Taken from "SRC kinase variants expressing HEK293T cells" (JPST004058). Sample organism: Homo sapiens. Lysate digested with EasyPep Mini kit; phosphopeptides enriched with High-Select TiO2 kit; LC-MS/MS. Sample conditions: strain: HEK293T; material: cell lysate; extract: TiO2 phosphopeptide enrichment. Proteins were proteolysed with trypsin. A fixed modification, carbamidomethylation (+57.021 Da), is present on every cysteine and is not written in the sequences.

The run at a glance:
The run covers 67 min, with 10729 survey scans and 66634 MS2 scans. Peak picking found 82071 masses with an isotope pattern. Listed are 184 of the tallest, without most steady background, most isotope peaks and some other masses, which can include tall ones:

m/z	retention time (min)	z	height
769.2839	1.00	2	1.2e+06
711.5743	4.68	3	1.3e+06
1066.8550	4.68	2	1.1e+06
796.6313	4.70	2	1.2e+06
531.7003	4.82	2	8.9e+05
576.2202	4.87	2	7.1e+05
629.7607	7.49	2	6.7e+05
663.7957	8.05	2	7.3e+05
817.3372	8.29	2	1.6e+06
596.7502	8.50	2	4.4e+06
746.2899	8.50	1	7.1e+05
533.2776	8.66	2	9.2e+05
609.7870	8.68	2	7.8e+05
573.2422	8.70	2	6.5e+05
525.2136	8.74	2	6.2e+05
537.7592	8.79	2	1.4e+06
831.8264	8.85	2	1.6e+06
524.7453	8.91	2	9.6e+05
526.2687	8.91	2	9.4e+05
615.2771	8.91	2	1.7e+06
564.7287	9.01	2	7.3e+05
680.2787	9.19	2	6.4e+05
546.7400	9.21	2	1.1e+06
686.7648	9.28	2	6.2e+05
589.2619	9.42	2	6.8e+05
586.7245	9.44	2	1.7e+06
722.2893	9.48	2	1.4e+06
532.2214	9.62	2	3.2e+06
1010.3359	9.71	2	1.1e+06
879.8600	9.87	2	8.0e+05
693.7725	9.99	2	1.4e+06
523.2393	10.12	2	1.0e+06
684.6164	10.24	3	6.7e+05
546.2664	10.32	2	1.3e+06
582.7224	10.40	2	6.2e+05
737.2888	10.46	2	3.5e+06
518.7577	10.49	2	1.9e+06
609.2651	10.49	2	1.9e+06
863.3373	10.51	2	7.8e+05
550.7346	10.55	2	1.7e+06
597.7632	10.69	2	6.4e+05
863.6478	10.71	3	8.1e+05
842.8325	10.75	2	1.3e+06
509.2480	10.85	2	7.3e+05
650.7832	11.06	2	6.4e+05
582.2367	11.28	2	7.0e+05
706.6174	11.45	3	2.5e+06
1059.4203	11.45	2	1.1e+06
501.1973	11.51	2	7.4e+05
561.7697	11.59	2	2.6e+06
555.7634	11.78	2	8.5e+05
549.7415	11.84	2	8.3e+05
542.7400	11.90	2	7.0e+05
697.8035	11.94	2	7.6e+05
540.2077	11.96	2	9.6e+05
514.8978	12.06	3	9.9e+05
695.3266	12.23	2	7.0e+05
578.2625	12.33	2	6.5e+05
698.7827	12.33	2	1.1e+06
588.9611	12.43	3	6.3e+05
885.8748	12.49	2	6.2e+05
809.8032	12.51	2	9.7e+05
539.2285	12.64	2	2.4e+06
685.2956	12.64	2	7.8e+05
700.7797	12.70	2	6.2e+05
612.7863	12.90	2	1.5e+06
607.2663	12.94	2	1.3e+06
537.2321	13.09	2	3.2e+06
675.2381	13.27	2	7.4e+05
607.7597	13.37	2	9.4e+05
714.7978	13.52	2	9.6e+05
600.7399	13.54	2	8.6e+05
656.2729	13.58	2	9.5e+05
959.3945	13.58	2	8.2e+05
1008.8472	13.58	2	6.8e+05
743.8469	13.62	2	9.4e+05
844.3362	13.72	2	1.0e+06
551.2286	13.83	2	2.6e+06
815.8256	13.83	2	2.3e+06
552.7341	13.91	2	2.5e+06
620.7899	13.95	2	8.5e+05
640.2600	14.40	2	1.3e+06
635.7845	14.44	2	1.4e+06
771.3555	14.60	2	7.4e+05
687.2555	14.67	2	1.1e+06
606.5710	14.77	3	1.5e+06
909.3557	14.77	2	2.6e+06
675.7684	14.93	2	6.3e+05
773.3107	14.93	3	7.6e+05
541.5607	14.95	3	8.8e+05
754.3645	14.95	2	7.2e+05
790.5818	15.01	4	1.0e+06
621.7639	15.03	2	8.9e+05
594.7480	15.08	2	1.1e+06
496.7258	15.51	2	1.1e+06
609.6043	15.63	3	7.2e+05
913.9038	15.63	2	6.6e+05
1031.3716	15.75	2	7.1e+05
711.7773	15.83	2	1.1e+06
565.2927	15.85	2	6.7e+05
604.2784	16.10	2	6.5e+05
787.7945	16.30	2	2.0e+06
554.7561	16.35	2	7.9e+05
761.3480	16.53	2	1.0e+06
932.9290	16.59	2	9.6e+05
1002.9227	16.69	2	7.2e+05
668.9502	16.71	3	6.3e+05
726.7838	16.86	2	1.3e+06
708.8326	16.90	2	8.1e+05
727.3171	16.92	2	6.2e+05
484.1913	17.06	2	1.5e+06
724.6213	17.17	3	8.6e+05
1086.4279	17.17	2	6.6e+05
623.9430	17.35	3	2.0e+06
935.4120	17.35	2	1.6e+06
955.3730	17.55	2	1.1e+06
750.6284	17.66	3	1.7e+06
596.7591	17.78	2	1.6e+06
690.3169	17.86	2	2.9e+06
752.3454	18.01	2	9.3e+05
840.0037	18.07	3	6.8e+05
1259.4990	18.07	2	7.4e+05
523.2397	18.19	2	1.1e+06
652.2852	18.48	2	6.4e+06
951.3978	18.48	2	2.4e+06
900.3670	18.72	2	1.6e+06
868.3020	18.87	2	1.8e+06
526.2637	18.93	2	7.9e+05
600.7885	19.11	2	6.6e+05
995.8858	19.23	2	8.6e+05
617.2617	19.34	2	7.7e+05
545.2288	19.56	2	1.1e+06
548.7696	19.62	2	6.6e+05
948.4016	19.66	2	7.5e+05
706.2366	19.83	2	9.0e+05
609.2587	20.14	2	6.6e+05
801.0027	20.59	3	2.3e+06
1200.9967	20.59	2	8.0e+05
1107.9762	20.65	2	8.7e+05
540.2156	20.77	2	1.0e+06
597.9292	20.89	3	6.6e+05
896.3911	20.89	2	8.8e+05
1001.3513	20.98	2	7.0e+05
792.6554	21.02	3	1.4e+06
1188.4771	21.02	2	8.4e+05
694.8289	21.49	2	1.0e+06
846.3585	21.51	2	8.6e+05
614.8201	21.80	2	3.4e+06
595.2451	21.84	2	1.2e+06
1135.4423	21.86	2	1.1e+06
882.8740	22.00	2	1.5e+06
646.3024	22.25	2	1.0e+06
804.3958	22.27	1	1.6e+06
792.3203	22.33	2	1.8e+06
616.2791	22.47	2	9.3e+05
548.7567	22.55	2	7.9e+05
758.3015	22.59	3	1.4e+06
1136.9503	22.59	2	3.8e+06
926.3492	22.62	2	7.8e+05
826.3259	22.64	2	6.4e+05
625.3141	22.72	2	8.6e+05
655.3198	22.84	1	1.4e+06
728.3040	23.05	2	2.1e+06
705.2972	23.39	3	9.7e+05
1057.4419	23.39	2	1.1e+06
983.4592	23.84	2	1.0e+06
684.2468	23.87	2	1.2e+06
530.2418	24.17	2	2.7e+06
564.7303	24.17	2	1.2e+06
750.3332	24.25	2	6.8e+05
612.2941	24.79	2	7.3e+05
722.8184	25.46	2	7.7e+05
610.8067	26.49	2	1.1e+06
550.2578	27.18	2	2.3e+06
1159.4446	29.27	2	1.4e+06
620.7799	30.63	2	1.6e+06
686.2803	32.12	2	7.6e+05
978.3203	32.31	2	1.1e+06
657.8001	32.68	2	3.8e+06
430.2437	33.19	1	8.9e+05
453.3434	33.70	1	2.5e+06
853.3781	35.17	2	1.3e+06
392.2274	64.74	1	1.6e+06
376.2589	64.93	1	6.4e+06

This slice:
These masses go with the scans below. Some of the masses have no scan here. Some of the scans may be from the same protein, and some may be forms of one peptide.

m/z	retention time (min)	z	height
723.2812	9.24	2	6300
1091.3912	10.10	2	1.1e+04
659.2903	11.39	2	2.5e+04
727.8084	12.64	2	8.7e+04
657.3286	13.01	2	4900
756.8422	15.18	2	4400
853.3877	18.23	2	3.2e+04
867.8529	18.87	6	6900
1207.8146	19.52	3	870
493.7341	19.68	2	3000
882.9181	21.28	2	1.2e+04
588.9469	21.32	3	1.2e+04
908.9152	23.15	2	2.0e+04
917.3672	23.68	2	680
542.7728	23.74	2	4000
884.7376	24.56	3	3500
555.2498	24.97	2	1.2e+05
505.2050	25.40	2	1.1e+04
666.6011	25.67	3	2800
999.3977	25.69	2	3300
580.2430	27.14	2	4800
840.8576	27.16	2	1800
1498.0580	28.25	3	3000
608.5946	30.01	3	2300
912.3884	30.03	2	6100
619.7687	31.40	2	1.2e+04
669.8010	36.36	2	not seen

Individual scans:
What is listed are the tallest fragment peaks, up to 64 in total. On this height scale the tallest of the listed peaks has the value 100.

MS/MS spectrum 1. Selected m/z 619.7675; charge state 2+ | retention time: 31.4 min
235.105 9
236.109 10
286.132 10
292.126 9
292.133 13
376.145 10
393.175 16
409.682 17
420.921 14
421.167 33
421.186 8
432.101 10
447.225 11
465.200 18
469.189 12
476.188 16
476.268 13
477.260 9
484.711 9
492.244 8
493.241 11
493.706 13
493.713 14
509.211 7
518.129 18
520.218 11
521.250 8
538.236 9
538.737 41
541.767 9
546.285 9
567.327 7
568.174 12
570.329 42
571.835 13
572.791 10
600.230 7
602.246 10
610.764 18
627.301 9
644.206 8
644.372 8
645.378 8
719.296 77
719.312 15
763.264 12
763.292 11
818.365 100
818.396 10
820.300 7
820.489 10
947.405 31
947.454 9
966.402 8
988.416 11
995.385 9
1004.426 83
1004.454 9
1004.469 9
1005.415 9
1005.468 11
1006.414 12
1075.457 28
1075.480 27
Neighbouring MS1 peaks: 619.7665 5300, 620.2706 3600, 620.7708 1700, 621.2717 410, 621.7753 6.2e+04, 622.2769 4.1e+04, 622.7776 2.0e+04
Assignment: YAGEVY[+79.9663]GMIR (near certain)
Source protein: Phosphatidylinositol 4-kinase alpha (PI4KA, P42356)
Fragment assignments: 235.105 = b2 | 292.126 = b3 | 393.175 = a4 | 409.682 = y6^2+ | 421.167 = b4 | 432.101 = internal Y[+79.9663]GM | 465.200 = y7-H2O^2+ | 476.268 = y4 | 493.713 = y8-H2O^2+ | 538.236 = y9^2+ | 610.764 = parent-H2O^2+ | 719.296 = y5 | 763.264 = b6 | 818.365 = y6 | 820.300 = b7 | 947.405 = y7 | 1004.426 = y8 | 1075.457 = y9

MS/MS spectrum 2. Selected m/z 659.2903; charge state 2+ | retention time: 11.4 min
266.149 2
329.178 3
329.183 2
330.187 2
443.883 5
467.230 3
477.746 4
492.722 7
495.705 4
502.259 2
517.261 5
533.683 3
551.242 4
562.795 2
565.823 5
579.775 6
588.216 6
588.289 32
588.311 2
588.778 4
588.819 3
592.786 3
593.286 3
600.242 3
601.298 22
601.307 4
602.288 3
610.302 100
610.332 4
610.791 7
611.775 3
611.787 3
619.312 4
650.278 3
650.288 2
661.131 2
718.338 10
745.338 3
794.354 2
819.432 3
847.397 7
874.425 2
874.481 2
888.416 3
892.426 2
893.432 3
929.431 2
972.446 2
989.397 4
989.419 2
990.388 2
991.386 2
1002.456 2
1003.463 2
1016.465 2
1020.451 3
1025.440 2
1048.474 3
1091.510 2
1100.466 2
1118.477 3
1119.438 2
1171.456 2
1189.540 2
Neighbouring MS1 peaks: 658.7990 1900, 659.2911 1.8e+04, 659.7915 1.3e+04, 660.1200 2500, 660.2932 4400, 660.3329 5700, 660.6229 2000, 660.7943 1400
Assignment: KAEPYETS[+79.9663]QGK (likely); alternatively KAEPYET[+79.9663]SQGK (long shot)
The peaks do not settle the modification site.
Source protein: Isoform 3 of Serine/threonine-protein kinase tousled-like 2 (TLK2, Q86UE8-3) (or a close relative)
Fragment assignments for the leading candidate: 329.183 = b3 | 502.259 = y5-H3PO4 | 600.242 = y5 | 610.302 = parent-H3PO4^2+ | 650.288 = parent-H2O^2+ | 718.338 = b6 | 794.354 = y7-H3PO4 | 888.416 = b8-H3PO4 | 989.397 = y8 | 1016.465 = b9-H3PO4 | 1020.451 = y9-H3PO4 | 1091.510 = y10-H3PO4 | 1171.456 = b10

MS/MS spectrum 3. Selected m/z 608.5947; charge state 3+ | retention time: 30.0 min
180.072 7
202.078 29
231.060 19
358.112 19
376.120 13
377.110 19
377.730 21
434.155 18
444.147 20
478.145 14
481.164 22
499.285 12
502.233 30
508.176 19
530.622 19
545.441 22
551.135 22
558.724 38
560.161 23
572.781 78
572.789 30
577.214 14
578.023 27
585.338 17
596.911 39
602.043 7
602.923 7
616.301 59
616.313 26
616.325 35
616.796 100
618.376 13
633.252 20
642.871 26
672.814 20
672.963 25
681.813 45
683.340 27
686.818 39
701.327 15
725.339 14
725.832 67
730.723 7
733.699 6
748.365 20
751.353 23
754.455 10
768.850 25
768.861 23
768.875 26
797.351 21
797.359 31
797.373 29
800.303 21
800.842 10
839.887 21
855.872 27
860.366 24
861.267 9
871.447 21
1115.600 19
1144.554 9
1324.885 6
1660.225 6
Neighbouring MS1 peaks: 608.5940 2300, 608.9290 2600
Assignment: DDGSSMSFY[+79.9663]VRPSPAK (near certain)
Source protein: Telomeric repeat-binding factor 2-interacting protein 1 (TERF2IP, Q9NYB0)
Fragment assignments: 231.060 = b2 | 377.730 = y7^2+ | 499.285 = y5 | 572.781 = y9^2+ | 602.923 = parent-NH3^3+ | 616.301 = y10^2+ | 672.814 = y11-H2O^2+ | 681.813 = y11^2+ | 725.339 = y12^2+ | 754.455 = y7 | 768.850 = y13^2+ | 797.359 = y14^2+ | 1144.554 = y9

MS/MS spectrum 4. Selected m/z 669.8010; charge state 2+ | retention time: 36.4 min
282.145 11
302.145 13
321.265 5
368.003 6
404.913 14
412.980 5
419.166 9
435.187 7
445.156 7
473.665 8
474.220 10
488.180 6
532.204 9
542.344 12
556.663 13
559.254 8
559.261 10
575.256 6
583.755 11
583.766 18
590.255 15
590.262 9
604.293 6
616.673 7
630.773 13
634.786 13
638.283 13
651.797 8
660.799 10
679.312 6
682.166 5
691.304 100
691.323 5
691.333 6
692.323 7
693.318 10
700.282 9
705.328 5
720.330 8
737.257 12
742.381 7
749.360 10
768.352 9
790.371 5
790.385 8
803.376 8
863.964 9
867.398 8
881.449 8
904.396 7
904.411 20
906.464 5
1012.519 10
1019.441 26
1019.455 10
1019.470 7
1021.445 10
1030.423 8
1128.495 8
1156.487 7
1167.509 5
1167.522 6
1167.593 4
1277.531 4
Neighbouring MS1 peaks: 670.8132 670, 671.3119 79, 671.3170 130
Assignment: ATFDNVTSY[+79.9663]LK (near certain)
Source protein: tRNA (guanine-N(7)-)-methyltransferase non-catalytic subunit WDR4 (WDR4, P57081)
Fragment assignments: 302.145 = b3-H2O | 435.187 = b4 | 532.204 = b5-NH3 | 575.256 = y9-NH3^2+ | 583.755 = y9^2+ | 590.262 = y4 | 660.799 = parent-H2O^2+ | 691.304 = y5 | 790.371 = y6 | 904.411 = y7 | 1019.441 = y8

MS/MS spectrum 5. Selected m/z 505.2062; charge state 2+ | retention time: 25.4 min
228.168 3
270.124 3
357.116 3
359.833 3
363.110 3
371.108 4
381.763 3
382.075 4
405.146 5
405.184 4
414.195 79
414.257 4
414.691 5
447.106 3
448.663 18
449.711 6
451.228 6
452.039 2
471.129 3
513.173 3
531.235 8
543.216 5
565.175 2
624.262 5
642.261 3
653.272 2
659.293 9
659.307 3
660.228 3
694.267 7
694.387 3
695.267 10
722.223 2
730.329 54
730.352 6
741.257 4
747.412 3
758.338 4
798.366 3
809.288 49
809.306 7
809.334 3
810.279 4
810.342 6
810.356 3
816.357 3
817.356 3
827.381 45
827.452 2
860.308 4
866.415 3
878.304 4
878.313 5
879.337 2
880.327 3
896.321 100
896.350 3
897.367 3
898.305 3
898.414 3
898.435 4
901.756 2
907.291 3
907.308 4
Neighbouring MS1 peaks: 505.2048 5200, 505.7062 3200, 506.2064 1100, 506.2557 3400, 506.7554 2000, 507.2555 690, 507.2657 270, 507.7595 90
Assignment: ISDY[+79.9663]FER (very likely)
Source protein: Isoform 3 of Serine/threonine-protein kinase tousled-like 2 (TLK2, Q86UE8-3)
Fragment assignments: 405.146 = y5^2+ | 448.663 = y6^2+ | 451.228 = y3 | 694.267 = y4 | 809.288 = y5 | 878.304 = y6-H2O | 896.321 = y6

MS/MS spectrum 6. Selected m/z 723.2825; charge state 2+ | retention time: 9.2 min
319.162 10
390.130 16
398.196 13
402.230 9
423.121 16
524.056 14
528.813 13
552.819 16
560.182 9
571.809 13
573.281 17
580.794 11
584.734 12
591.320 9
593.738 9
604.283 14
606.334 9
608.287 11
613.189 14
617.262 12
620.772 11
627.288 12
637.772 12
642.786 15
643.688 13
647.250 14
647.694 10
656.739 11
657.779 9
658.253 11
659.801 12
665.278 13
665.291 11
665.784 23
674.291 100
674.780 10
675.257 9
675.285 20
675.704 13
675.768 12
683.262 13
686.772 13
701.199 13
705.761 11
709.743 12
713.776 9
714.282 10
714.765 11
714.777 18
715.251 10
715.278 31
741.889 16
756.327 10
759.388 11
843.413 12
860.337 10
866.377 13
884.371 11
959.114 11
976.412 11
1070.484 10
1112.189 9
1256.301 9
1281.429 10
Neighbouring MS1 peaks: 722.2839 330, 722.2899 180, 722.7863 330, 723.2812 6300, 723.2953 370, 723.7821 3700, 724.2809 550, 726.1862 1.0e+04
Assignment: MEEDGEEKS[+79.9663]PSK (toss-up); alternatively MEEDGEEKSPS[+79.9663]K (long shot)
The peaks do not settle the modification site.
Source protein: Interleukin enhancer-binding factor 3 (ILF3, Q12906), if the peptide is right
Fragment assignments for the leading candidate: 390.130 = b3 | 584.734 = y10-NH3^2+ | 608.287 = y5-H2O | 674.291 = parent-H3PO4^2+ | 714.282 = parent-H2O^2+ | 714.765 = parent-NH3^2+ | 843.413 = y8-H3PO4 | 866.377 = y7-H2O | 884.371 = y7 | 1281.429 = b11-H2O

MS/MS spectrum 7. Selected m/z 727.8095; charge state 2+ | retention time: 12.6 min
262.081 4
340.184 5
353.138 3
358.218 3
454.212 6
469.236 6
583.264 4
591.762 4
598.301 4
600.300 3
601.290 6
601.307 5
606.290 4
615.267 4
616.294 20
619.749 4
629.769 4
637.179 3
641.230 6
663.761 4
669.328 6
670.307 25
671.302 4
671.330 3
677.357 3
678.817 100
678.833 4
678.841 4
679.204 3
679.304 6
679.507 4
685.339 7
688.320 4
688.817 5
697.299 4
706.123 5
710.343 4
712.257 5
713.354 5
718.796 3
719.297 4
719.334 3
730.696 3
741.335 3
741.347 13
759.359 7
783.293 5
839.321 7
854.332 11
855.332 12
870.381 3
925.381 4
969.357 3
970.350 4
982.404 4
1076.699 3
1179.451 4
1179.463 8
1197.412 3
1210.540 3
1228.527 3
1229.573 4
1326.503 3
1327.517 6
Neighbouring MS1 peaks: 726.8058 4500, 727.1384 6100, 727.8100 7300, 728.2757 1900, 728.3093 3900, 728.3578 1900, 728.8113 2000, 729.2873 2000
Assignment: KLDEDAS[+79.9663]PNEEK (near certain)
Source protein: Kinesin light chain 2 (KLC2, Q9H0B6)
Fragment assignments: 340.184 = b3-NH3 | 469.236 = b4-NH3 | 601.290 = b5 | 616.294 = y5 | 663.761 = y11^2+ | 678.817 = parent-H3PO4^2+ | 718.796 = parent-H2O^2+ | 719.297 = parent-NH3^2+ | 741.347 = b7-H3PO4 | 783.293 = y6 | 839.321 = b7 | 854.332 = y7 | 969.357 = y8 | 1179.451 = b10 | 1210.540 = b11-H3PO4 | 1228.527 = y11-H3PO4 | 1326.503 = y11

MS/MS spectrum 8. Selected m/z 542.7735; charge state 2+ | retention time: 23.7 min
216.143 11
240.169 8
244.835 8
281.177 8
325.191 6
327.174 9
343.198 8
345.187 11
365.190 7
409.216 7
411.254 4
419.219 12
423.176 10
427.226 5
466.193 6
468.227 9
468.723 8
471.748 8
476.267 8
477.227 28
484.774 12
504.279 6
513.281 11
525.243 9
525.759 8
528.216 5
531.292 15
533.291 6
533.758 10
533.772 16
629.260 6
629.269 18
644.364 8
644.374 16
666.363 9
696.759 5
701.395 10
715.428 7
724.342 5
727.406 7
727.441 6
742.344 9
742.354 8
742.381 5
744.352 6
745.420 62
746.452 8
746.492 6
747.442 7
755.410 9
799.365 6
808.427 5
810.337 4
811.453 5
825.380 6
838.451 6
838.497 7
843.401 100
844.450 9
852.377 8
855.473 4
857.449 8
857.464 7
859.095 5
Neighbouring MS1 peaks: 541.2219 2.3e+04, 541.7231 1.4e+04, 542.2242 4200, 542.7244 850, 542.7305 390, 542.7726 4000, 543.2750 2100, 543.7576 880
Assignment: IQTLTSS[+79.9663]VR (likely); alternatively IQTLTS[+79.9663]SVR (long shot)
The peaks do not settle the modification site.
Source protein: NADPH--cytochrome P450 reductase (POR, P16435)
Fragment assignments for the leading candidate: 325.191 = b3-H2O | 343.198 = b3 | 423.176 = y3-H2O | 477.227 = y8-H2O^2+ | 528.216 = y4 | 531.292 = y5-H3PO4 | 533.772 = parent-H2O^2+ | 629.269 = y5 | 644.364 = b6 | 644.374 = y6-H3PO4 | 724.342 = y6-H2O | 742.354 = y6 | 745.420 = y7-H3PO4 | 843.401 = y7

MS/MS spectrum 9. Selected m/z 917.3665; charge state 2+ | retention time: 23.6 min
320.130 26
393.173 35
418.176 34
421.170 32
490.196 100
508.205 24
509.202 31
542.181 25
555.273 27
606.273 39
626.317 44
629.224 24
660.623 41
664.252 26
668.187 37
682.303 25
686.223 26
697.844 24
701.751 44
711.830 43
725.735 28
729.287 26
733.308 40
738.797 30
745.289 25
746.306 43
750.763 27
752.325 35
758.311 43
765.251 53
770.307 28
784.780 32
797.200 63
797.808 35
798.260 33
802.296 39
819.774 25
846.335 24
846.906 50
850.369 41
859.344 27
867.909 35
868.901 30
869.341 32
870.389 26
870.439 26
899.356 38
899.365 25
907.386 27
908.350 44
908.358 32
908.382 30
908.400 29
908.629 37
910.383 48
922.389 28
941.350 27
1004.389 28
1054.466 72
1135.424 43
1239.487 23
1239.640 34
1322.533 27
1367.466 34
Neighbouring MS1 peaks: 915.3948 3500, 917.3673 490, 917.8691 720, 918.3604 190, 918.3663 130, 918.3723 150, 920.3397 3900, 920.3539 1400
Assignment: GFDTSSSSS[+79.9663]NSAASSSFK (toss-up); alternatively GFDTSSSSSNS[+79.9663]AASSSFK (long shot); alternatively GFDTSSSS[+79.9663]SNSAASSSFK (long shot); alternatively GFDTSSS[+79.9663]SSNSAASSSFK (long shot)
The peaks do not settle the modification site.
Source protein: Nuclear pore complex protein Nup153 (NUP153, P49790)
Fragment assignments for the leading candidate: 320.130 = b3 | 421.170 = b4 | 490.196 = b5-H2O | 508.205 = b5 | 555.273 = y5 | 626.317 = y6 | 664.252 = b7-H2O | 908.358 = parent-H2O^2+ | 1054.466 = y11-H3PO4 | 1135.424 = y11-NH3 | 1239.487 = y12

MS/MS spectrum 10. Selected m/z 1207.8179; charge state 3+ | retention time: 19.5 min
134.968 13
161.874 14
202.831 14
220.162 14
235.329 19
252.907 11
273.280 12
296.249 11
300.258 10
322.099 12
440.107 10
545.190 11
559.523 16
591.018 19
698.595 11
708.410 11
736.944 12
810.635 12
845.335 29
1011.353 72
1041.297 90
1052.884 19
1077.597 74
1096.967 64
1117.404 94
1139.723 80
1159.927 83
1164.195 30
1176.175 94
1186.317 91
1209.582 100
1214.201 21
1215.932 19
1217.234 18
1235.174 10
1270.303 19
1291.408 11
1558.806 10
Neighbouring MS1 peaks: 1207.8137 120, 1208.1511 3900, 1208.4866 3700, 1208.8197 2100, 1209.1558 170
Assignment: no peptide assigned

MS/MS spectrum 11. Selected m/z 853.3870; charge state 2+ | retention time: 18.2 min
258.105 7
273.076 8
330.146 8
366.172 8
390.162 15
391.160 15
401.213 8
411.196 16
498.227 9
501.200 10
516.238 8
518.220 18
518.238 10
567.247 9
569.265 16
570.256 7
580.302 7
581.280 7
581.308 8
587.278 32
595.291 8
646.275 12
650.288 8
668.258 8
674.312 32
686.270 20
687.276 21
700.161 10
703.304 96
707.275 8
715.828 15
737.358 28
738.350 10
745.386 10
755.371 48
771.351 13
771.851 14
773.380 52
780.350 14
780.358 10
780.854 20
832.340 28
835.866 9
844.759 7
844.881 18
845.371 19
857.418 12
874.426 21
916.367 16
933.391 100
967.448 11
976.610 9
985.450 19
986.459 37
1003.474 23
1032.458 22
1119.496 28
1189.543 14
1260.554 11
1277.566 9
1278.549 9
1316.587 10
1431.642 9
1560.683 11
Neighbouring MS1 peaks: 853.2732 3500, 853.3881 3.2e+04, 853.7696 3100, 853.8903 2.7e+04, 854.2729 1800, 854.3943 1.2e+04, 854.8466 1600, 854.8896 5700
Assignment: GQGSVSASVTEGQQNEQ (near certain)
Source protein: Protein SEC13 homolog (SEC13, P55735)
Fragment assignments: 258.105 = y2-H2O | 330.146 = b4 | 390.162 = y3 | 411.196 = b5-H2O | 498.227 = b6-H2O | 501.200 = y4-NH3 | 516.238 = b6 | 518.220 = y4 | 569.265 = b7-H2O | 570.256 = b7-NH3 | 587.278 = b7 | 646.275 = y5 | 674.312 = b8 | 686.270 = y6-NH3 | 703.304 = y6 | 745.386 = a9 | 755.371 = b9-H2O | 773.380 = b9 | 832.340 = y7 | 844.881 = parent-NH3^2+ | 874.426 = b10 | 916.367 = y8-NH3 | 933.391 = y8 | 985.450 = b11-H2O | 986.459 = b11-NH3 | 1003.474 = b11 | 1032.458 = y9 | 1119.496 = y10 | 1260.554 = y12-NH3 | 1277.566 = y12 | 1316.587 = b14

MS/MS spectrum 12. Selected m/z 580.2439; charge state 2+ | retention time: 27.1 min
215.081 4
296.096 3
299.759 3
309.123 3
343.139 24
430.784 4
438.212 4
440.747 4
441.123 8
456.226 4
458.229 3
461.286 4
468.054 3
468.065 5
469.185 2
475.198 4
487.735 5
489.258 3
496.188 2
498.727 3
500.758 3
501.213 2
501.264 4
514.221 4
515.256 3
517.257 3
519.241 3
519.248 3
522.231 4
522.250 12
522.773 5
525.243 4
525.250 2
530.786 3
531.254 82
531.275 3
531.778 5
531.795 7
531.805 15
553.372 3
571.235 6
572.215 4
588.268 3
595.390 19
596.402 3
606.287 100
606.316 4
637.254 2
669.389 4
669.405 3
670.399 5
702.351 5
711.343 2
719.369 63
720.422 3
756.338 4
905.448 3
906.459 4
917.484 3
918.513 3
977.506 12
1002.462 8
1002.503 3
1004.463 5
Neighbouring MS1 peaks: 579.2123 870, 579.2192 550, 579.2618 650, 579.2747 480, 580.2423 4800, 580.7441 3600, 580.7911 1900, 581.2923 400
Assignment: SS[+79.9663]WLSTEGGR (toss-up); alternatively S[+79.9663]SWLSTEGGR (toss-up)
The peaks do not settle the modification site.
Source protein: Rab11 family-interacting protein 5 (RAB11FIP5, Q9BXF6)
Fragment assignments for the leading candidate: 343.139 = b3-H3PO4 | 441.123 = b3 | 456.226 = b4-H3PO4 | 487.735 = y9-H3PO4^2+ | 519.248 = y5 | 531.254 = parent-H3PO4^2+ | 571.235 = parent-H2O^2+ | 588.268 = y6-H2O | 606.287 = y6 | 702.351 = y7-NH3 | 719.369 = y7 | 905.448 = y8

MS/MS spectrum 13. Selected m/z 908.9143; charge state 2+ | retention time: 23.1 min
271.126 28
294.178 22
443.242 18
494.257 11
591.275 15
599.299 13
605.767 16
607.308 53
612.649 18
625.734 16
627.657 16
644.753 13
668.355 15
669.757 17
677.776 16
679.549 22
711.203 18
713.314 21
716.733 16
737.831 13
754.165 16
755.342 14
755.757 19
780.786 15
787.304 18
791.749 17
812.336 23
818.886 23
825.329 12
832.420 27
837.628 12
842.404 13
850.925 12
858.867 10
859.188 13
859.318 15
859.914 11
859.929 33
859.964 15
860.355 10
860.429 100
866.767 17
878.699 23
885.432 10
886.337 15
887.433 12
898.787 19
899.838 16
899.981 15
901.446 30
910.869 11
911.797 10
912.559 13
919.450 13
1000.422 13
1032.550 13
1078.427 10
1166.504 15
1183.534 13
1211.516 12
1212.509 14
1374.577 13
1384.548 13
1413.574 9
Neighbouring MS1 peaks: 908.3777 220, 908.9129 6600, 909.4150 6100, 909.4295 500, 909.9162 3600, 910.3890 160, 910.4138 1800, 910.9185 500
Assignment: ITEVSCKS[+79.9663]PQPESFK (likely); alternatively ITEVS[+79.9663]CKSPQPESFK (long shot)
The peaks do not settle the modification site.
Source protein: Proliferation marker protein Ki-67 (MKI67, P46013)
Fragment assignments for the leading candidate: 294.178 = y2 | 443.242 = b4 | 605.767 = b10^2+ | 607.308 = y5 | 832.420 = y7 | 859.929 = parent-H3PO4^2+ | 887.433 = b8-H3PO4 | 901.446 = y8-H3PO4 | 1374.577 = y11

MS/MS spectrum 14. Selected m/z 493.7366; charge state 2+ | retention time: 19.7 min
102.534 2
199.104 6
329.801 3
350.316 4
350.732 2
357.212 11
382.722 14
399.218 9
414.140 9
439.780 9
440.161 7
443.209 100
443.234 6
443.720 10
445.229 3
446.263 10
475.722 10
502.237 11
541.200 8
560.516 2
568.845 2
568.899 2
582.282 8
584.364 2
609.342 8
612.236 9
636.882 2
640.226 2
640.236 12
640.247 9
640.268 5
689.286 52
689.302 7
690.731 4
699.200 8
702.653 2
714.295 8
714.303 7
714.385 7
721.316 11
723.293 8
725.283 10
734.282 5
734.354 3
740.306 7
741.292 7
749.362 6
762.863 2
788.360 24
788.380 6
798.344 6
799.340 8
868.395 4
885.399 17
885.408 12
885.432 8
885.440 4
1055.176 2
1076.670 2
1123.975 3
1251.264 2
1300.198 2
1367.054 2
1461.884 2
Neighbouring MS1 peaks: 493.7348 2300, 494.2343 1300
Assignment: TPVY[+79.9663]AEVK (near certain)
Source protein: Protein argonaute-2 (AGO2, Q9UKV8) (or a close relative)
Fragment assignments: 199.104 = b2 | 357.212 = y3-H2O | 414.140 = internal VY[+79.9663]A | 443.209 = y7^2+ | 446.263 = y4 | 541.200 = b4 | 612.236 = b5 | 640.236 = internal PVY[+79.9663]AE | 689.286 = y5 | 741.292 = b6 | 788.360 = y6 | 868.395 = y7-NH3 | 885.408 = y7

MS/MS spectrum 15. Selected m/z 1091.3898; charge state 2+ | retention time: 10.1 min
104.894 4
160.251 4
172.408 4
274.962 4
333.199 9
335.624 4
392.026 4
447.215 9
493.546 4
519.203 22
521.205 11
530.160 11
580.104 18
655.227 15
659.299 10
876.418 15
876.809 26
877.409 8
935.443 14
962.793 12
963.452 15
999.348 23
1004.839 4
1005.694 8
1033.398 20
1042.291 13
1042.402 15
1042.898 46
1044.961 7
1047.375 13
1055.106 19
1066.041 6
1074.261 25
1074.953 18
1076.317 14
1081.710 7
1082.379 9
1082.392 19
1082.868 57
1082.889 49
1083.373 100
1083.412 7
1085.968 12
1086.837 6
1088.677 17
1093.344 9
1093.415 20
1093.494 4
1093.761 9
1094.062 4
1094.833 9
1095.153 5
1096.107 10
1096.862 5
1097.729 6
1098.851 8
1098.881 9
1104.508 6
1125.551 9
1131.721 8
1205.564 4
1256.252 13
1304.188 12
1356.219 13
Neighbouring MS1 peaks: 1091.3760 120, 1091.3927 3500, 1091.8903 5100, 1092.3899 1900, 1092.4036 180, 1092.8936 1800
Assignment: CRSDS[+79.9663]EDECSTQEADGQK (likely); alternatively CRSDSEDECS[+79.9663]TQEADGQK (long shot)
The peaks do not settle the modification site.
Source protein: Phosphatidylinositol 4-kinase alpha (PI4KA, P42356) (or a close relative), if the peptide is right
Fragment assignments for the leading candidate: 447.215 = y4 | 519.203 = b4 | 655.227 = b11-H3PO4^2+ | 876.418 = y8 | 876.809 = b15-H3PO4^2+ | 963.452 = y9 | 1042.291 = b8-NH3 | 1042.402 = parent-H3PO4^2+ | 1082.379 = parent-H2O^2+ | 1082.868 = parent-NH3^2+ | 1083.373 = parent-NH3^2+ 13C

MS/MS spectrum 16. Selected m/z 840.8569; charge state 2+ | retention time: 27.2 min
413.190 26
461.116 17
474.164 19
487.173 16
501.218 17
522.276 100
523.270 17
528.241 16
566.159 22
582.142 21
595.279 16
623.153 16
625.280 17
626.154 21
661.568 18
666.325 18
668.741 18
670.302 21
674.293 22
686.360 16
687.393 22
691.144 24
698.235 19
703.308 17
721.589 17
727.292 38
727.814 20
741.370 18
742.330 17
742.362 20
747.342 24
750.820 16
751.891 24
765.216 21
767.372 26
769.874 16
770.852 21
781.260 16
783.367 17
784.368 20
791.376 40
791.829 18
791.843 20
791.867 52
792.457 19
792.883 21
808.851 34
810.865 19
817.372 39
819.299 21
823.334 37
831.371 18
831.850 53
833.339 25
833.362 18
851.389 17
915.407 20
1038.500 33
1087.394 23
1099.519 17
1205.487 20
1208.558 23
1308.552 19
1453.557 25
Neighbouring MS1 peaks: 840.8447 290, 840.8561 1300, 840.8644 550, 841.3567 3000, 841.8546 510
Assignment: VQM[+15.9949]TS[+79.9663]PSSTGSPMFK (very likely)
Source protein: Nuclear pore complex protein Nup153 (NUP153, P49790)
Fragment assignments: 522.276 = y4 | 666.325 = y6 | 727.292 = y13^2+ | 742.330 = y14-H3PO4^2+ | 767.372 = y7 | 791.867 = parent-H3PO4^2+ | 808.851 = parent-CH4SO^2+ | 831.850 = parent-H2O^2+ | 1038.500 = y10 | 1205.487 = y11 | 1208.558 = y12-H3PO4 | 1453.557 = y13

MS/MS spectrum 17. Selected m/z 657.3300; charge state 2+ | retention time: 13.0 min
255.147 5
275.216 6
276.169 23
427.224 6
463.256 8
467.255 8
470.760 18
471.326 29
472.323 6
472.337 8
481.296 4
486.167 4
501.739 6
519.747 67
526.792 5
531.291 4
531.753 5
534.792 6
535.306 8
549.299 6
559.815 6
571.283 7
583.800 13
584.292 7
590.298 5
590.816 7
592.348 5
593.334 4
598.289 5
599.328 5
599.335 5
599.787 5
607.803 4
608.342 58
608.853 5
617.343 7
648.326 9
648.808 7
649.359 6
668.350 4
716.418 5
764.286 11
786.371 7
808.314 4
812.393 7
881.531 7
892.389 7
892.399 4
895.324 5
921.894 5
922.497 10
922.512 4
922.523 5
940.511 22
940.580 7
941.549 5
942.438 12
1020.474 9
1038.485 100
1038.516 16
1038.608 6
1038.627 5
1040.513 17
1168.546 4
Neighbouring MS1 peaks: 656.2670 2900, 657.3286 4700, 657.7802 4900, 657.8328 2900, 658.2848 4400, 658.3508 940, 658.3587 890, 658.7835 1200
Assignment: FKPESSS[+79.9663]PVKK (toss-up); alternatively FKPES[+79.9663]SSPVKK (long shot); alternatively FKPESS[+79.9663]SPVKK (long shot)
The peaks do not settle the modification site.
Source protein: Membrane-associated guanylate kinase, WW and PDZ domain-containing protein 3 (MAGI3, Q5TCQ9)
Fragment assignments for the leading candidate: 276.169 = b2 | 470.760 = y9-H3PO4^2+ | 471.326 = y4 | 519.747 = y9^2+ | 571.283 = b5-H2O | 583.800 = y10^2+ | 608.342 = parent-H3PO4^2+ | 648.326 = parent-H2O^2+ | 648.808 = parent-NH3^2+ | 812.393 = y7 | 940.511 = y9-H3PO4 | 1020.474 = y9-H2O | 1038.485 = y9

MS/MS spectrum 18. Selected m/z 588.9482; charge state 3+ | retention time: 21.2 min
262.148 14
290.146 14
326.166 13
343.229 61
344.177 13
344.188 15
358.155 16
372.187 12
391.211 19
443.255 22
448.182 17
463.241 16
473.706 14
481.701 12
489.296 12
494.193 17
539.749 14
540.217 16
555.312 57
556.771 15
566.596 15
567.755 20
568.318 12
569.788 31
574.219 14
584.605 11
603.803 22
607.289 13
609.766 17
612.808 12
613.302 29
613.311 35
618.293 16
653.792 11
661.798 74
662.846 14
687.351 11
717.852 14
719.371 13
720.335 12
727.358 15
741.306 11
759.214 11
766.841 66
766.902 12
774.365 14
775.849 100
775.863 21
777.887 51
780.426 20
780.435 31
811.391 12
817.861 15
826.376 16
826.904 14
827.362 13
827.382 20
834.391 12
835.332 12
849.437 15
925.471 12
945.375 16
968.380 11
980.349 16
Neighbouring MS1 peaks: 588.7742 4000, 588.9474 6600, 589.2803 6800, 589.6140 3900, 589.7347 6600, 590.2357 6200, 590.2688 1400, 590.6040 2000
Assignment: ITEVSCKS[+79.9663]PQPDPVK (very likely)
Source protein: Proliferation marker protein Ki-67 (MKI67, P46013)
Fragment assignments: 326.166 = b3-H2O | 343.229 = y3 | 344.177 = b3 | 443.255 = b4 | 555.312 = y5 | 556.771 = b10-H3PO4^2+ | 609.766 = y10-NH3^2+ | 612.808 = y11-H3PO4^2+ | 661.798 = y11^2+ | 766.841 = y13-H2O^2+ | 775.849 = y13^2+ | 780.426 = y7 | 817.861 = y14-NH3^2+ | 826.376 = y14^2+ | 849.437 = y8-H3PO4 | 968.380 = b8-NH3

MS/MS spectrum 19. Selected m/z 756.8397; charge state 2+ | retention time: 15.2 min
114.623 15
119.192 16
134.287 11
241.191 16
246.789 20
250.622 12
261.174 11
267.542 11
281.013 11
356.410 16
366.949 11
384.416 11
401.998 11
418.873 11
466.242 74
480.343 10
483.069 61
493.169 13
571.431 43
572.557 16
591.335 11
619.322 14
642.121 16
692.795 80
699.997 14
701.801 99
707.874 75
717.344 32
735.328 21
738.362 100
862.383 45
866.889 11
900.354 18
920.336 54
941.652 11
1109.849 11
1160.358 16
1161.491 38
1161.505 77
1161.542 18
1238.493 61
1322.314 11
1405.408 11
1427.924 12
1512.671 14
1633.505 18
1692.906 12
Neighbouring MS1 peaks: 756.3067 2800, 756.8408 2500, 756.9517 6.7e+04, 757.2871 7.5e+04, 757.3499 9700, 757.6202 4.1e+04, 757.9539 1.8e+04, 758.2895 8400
Assignment: ITHNGETLY[+79.9663]EQK (very likely)
Source protein: Zinc finger protein 121 (ZNF121, P58317)
Fragment assignments: 466.242 = b4 | 735.328 = b7-H2O | 1161.491 = y9 | 1238.493 = b10 | 1512.671 = parent

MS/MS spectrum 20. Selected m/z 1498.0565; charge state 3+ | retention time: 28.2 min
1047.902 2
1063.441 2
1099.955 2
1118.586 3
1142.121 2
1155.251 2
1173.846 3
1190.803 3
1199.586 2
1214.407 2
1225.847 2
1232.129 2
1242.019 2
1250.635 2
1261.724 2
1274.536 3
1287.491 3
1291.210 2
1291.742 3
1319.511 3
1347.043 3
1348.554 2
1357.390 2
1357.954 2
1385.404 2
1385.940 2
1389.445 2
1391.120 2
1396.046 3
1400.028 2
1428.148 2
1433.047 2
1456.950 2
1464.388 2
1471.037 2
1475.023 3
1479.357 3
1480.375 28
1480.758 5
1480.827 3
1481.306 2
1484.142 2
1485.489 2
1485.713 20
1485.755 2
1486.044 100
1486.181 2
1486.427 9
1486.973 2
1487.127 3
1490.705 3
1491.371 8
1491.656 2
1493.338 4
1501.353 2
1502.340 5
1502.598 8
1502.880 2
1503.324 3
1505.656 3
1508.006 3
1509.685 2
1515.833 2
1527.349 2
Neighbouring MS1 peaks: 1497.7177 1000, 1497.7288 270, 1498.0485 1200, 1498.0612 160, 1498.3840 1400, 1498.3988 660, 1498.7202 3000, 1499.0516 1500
Assignment: no peptide assigned

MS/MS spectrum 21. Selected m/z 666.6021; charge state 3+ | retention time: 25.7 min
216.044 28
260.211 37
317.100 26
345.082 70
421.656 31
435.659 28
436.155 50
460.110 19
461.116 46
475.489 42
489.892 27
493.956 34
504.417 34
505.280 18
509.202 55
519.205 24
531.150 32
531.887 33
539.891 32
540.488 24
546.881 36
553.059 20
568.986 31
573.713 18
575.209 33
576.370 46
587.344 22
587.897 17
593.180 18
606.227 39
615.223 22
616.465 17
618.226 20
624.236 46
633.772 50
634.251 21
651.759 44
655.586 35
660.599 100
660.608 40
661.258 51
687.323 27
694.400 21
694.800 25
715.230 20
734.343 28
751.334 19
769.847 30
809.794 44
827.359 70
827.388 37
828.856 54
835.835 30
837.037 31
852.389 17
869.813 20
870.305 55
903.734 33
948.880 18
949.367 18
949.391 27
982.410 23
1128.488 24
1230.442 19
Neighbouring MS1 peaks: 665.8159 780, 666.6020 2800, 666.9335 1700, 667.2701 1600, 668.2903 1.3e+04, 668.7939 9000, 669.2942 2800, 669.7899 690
Assignment: TY[+79.9663]DATTHFETTCDDIK (near certain)
Source protein: Rab GDP dissociation inhibitor beta (GDI2, P50395)
Fragment assignments: 216.044 = Y(ph) immonium | 345.082 = b2 | 435.659 = b7^2+ | 460.110 = b3 | 531.150 = b4 | 573.713 = b9^2+ | 615.223 = b10-H2O^2+ | 624.236 = b10^2+ | 660.599 = parent-H2O^3+ | 715.230 = b6-H2O | 751.334 = y6 | 769.847 = y13^2+ | 827.359 = y14^2+ | 852.389 = y7 | 869.813 = b14^2+ | 870.305 = b7 | 948.880 = y15^2+ | 1128.488 = y9

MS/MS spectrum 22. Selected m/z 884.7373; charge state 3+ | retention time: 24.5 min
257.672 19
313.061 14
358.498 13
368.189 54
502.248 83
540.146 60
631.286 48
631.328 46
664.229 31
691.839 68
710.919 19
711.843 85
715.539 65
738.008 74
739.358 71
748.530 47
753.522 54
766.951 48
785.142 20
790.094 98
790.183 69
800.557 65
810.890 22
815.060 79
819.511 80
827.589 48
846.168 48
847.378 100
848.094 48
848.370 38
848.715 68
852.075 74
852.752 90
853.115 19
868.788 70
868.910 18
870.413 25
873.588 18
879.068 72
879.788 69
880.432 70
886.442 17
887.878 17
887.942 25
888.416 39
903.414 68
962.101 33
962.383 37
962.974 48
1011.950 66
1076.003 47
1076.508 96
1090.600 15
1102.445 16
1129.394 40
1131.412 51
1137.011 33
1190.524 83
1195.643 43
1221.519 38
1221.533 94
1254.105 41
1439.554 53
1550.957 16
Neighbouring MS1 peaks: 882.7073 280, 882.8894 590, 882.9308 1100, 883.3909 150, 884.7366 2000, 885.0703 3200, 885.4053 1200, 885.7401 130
Assignment: IPATEQTNQVIEKAS[+79.9663]DSEEPEEK (likely); alternatively IPATEQTNQVIEKASDS[+79.9663]EEPEEK (long shot)
The peaks do not settle the modification site.
Source protein: Endoplasmic reticulum junction formation protein lunapark (LNPK, Q9C0E8)
Fragment assignments for the leading candidate: 502.248 = y4 | 631.286 = y5 | 847.378 = y7 | 852.075 = parent-H3PO4^3+ | 879.068 = parent-NH3^3+ | 903.414 = b16^2+ | 962.383 = y8 | 1102.445 = y10-H3PO4 | 1129.394 = y9 | 1137.011 = y20-H3PO4^2+ | 1195.643 = b11 | 1221.533 = y21^2+ | 1439.554 = y12-H2O

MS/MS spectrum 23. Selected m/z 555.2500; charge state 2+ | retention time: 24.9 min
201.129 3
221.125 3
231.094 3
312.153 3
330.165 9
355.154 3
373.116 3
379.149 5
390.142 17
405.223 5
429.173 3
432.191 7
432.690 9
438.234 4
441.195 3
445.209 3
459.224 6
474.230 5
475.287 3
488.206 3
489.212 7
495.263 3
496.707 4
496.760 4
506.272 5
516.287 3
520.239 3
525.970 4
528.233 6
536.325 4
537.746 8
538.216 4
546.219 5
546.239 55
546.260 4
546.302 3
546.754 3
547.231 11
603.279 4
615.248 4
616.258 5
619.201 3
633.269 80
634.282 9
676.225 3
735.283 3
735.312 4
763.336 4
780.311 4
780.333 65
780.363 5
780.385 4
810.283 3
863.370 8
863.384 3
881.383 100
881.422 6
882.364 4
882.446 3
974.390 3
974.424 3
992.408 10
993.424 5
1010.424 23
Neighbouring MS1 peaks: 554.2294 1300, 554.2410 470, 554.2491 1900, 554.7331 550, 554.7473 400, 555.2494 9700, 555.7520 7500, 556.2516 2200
Assignment: VETFSGVY[+79.9663]K (near certain)
Source protein: Small ribosomal subunit protein eS7 (RPS7, P62081)
Fragment assignments: 312.153 = b3-H2O | 330.165 = b3 | 373.116 = y2-NH3 | 390.142 = y2 | 432.191 = y7-H2O^2+ | 441.195 = y7^2+ | 459.224 = b4-H2O | 489.212 = y3 | 496.707 = y8-H2O^2+ | 546.239 = y4 | 546.260 = b5-H2O | 603.279 = b6-H2O | 615.248 = y5-H2O | 633.269 = y5 | 780.333 = y6 | 863.370 = y7-H2O | 881.383 = y7 | 992.408 = y8-H2O | 1010.424 = y8

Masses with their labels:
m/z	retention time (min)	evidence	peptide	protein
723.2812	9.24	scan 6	MEEDGEEKS[+79.9663]PSK (only a guess)	ILF3, if the peptide is right
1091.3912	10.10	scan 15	CRSDS[+79.9663]EDECSTQEADGQK (uncertain)	PI4KA (or a close relative), if the peptide is right
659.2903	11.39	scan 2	KAEPYETS[+79.9663]QGK (site uncertain)	TLK2 (or a close relative)
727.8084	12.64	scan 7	KLDEDAS[+79.9663]PNEEK	KLC2
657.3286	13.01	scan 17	FKPESSS[+79.9663]PVKK (site uncertain)	MAGI3
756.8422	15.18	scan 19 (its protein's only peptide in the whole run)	ITHNGETLY[+79.9663]EQK	ZNF121 (rests on one peptide)
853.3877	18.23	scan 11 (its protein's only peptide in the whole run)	GQGSVSASVTEGQQNEQ	SEC13 (rests on one peptide)
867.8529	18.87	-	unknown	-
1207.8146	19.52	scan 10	unknown	-
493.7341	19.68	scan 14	TPVY[+79.9663]AEVK	AGO2 (or a close relative)
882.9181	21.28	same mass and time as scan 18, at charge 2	ITEVSCKS[+79.9663]PQPDPVK	MKI67
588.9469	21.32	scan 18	ITEVSCKS[+79.9663]PQPDPVK	MKI67
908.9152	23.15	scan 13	ITEVSCKS[+79.9663]PQPESFK (site uncertain)	MKI67
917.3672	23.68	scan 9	GFDTSSSSS[+79.9663]NSAASSSFK (site uncertain)	NUP153
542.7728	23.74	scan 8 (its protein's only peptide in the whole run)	IQTLTSS[+79.9663]VR (site uncertain)	POR (rests on one peptide)
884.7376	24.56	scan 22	IPATEQTNQVIEKAS[+79.9663]DSEEPEEK (site uncertain)	LNPK
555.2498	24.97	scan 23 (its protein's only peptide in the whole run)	VETFSGVY[+79.9663]K	RPS7 (rests on one peptide)
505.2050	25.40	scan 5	ISDY[+79.9663]FER	TLK2
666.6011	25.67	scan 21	TY[+79.9663]DATTHFETTCDDIK	GDI2
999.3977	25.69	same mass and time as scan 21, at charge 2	TY[+79.9663]DATTHFETTCDDIK	GDI2
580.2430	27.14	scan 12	SS[+79.9663]WLSTEGGR (site uncertain)	RAB11FIP5
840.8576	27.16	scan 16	VQM[+15.9949]TS[+79.9663]PSSTGSPMFK	NUP153
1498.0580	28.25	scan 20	unknown	-
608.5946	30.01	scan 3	DDGSSMSFY[+79.9663]VRPSPAK	TERF2IP
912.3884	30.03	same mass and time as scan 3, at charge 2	DDGSSMSFY[+79.9663]VRPSPAK	TERF2IP
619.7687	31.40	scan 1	YAGEVY[+79.9663]GMIR	PI4KA
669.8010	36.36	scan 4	ATFDNVTSY[+79.9663]LK	WDR4

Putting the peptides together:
- Scans 2 and 5: 2 peptides of Isoform 3 of Serine/threonine-protein kinase tousled-like 2 (TLK2, Q86UE8-3). These scans cover residues 66-76 and 84-90 of its 718 residues. 1 of the peptides could also come from a close relative.
- Scans 9 and 16: 2 peptides of Nuclear pore complex protein Nup153 (NUP153, P49790). These scans cover residues 512-526 and 887-904 of its 1475 residues.
- Scans 13 and 18: 2 peptides of Proliferation marker protein Ki-67 (MKI67, P46013). These scans cover residues 1976-1990 and 2459-2473 of its 3256 residues.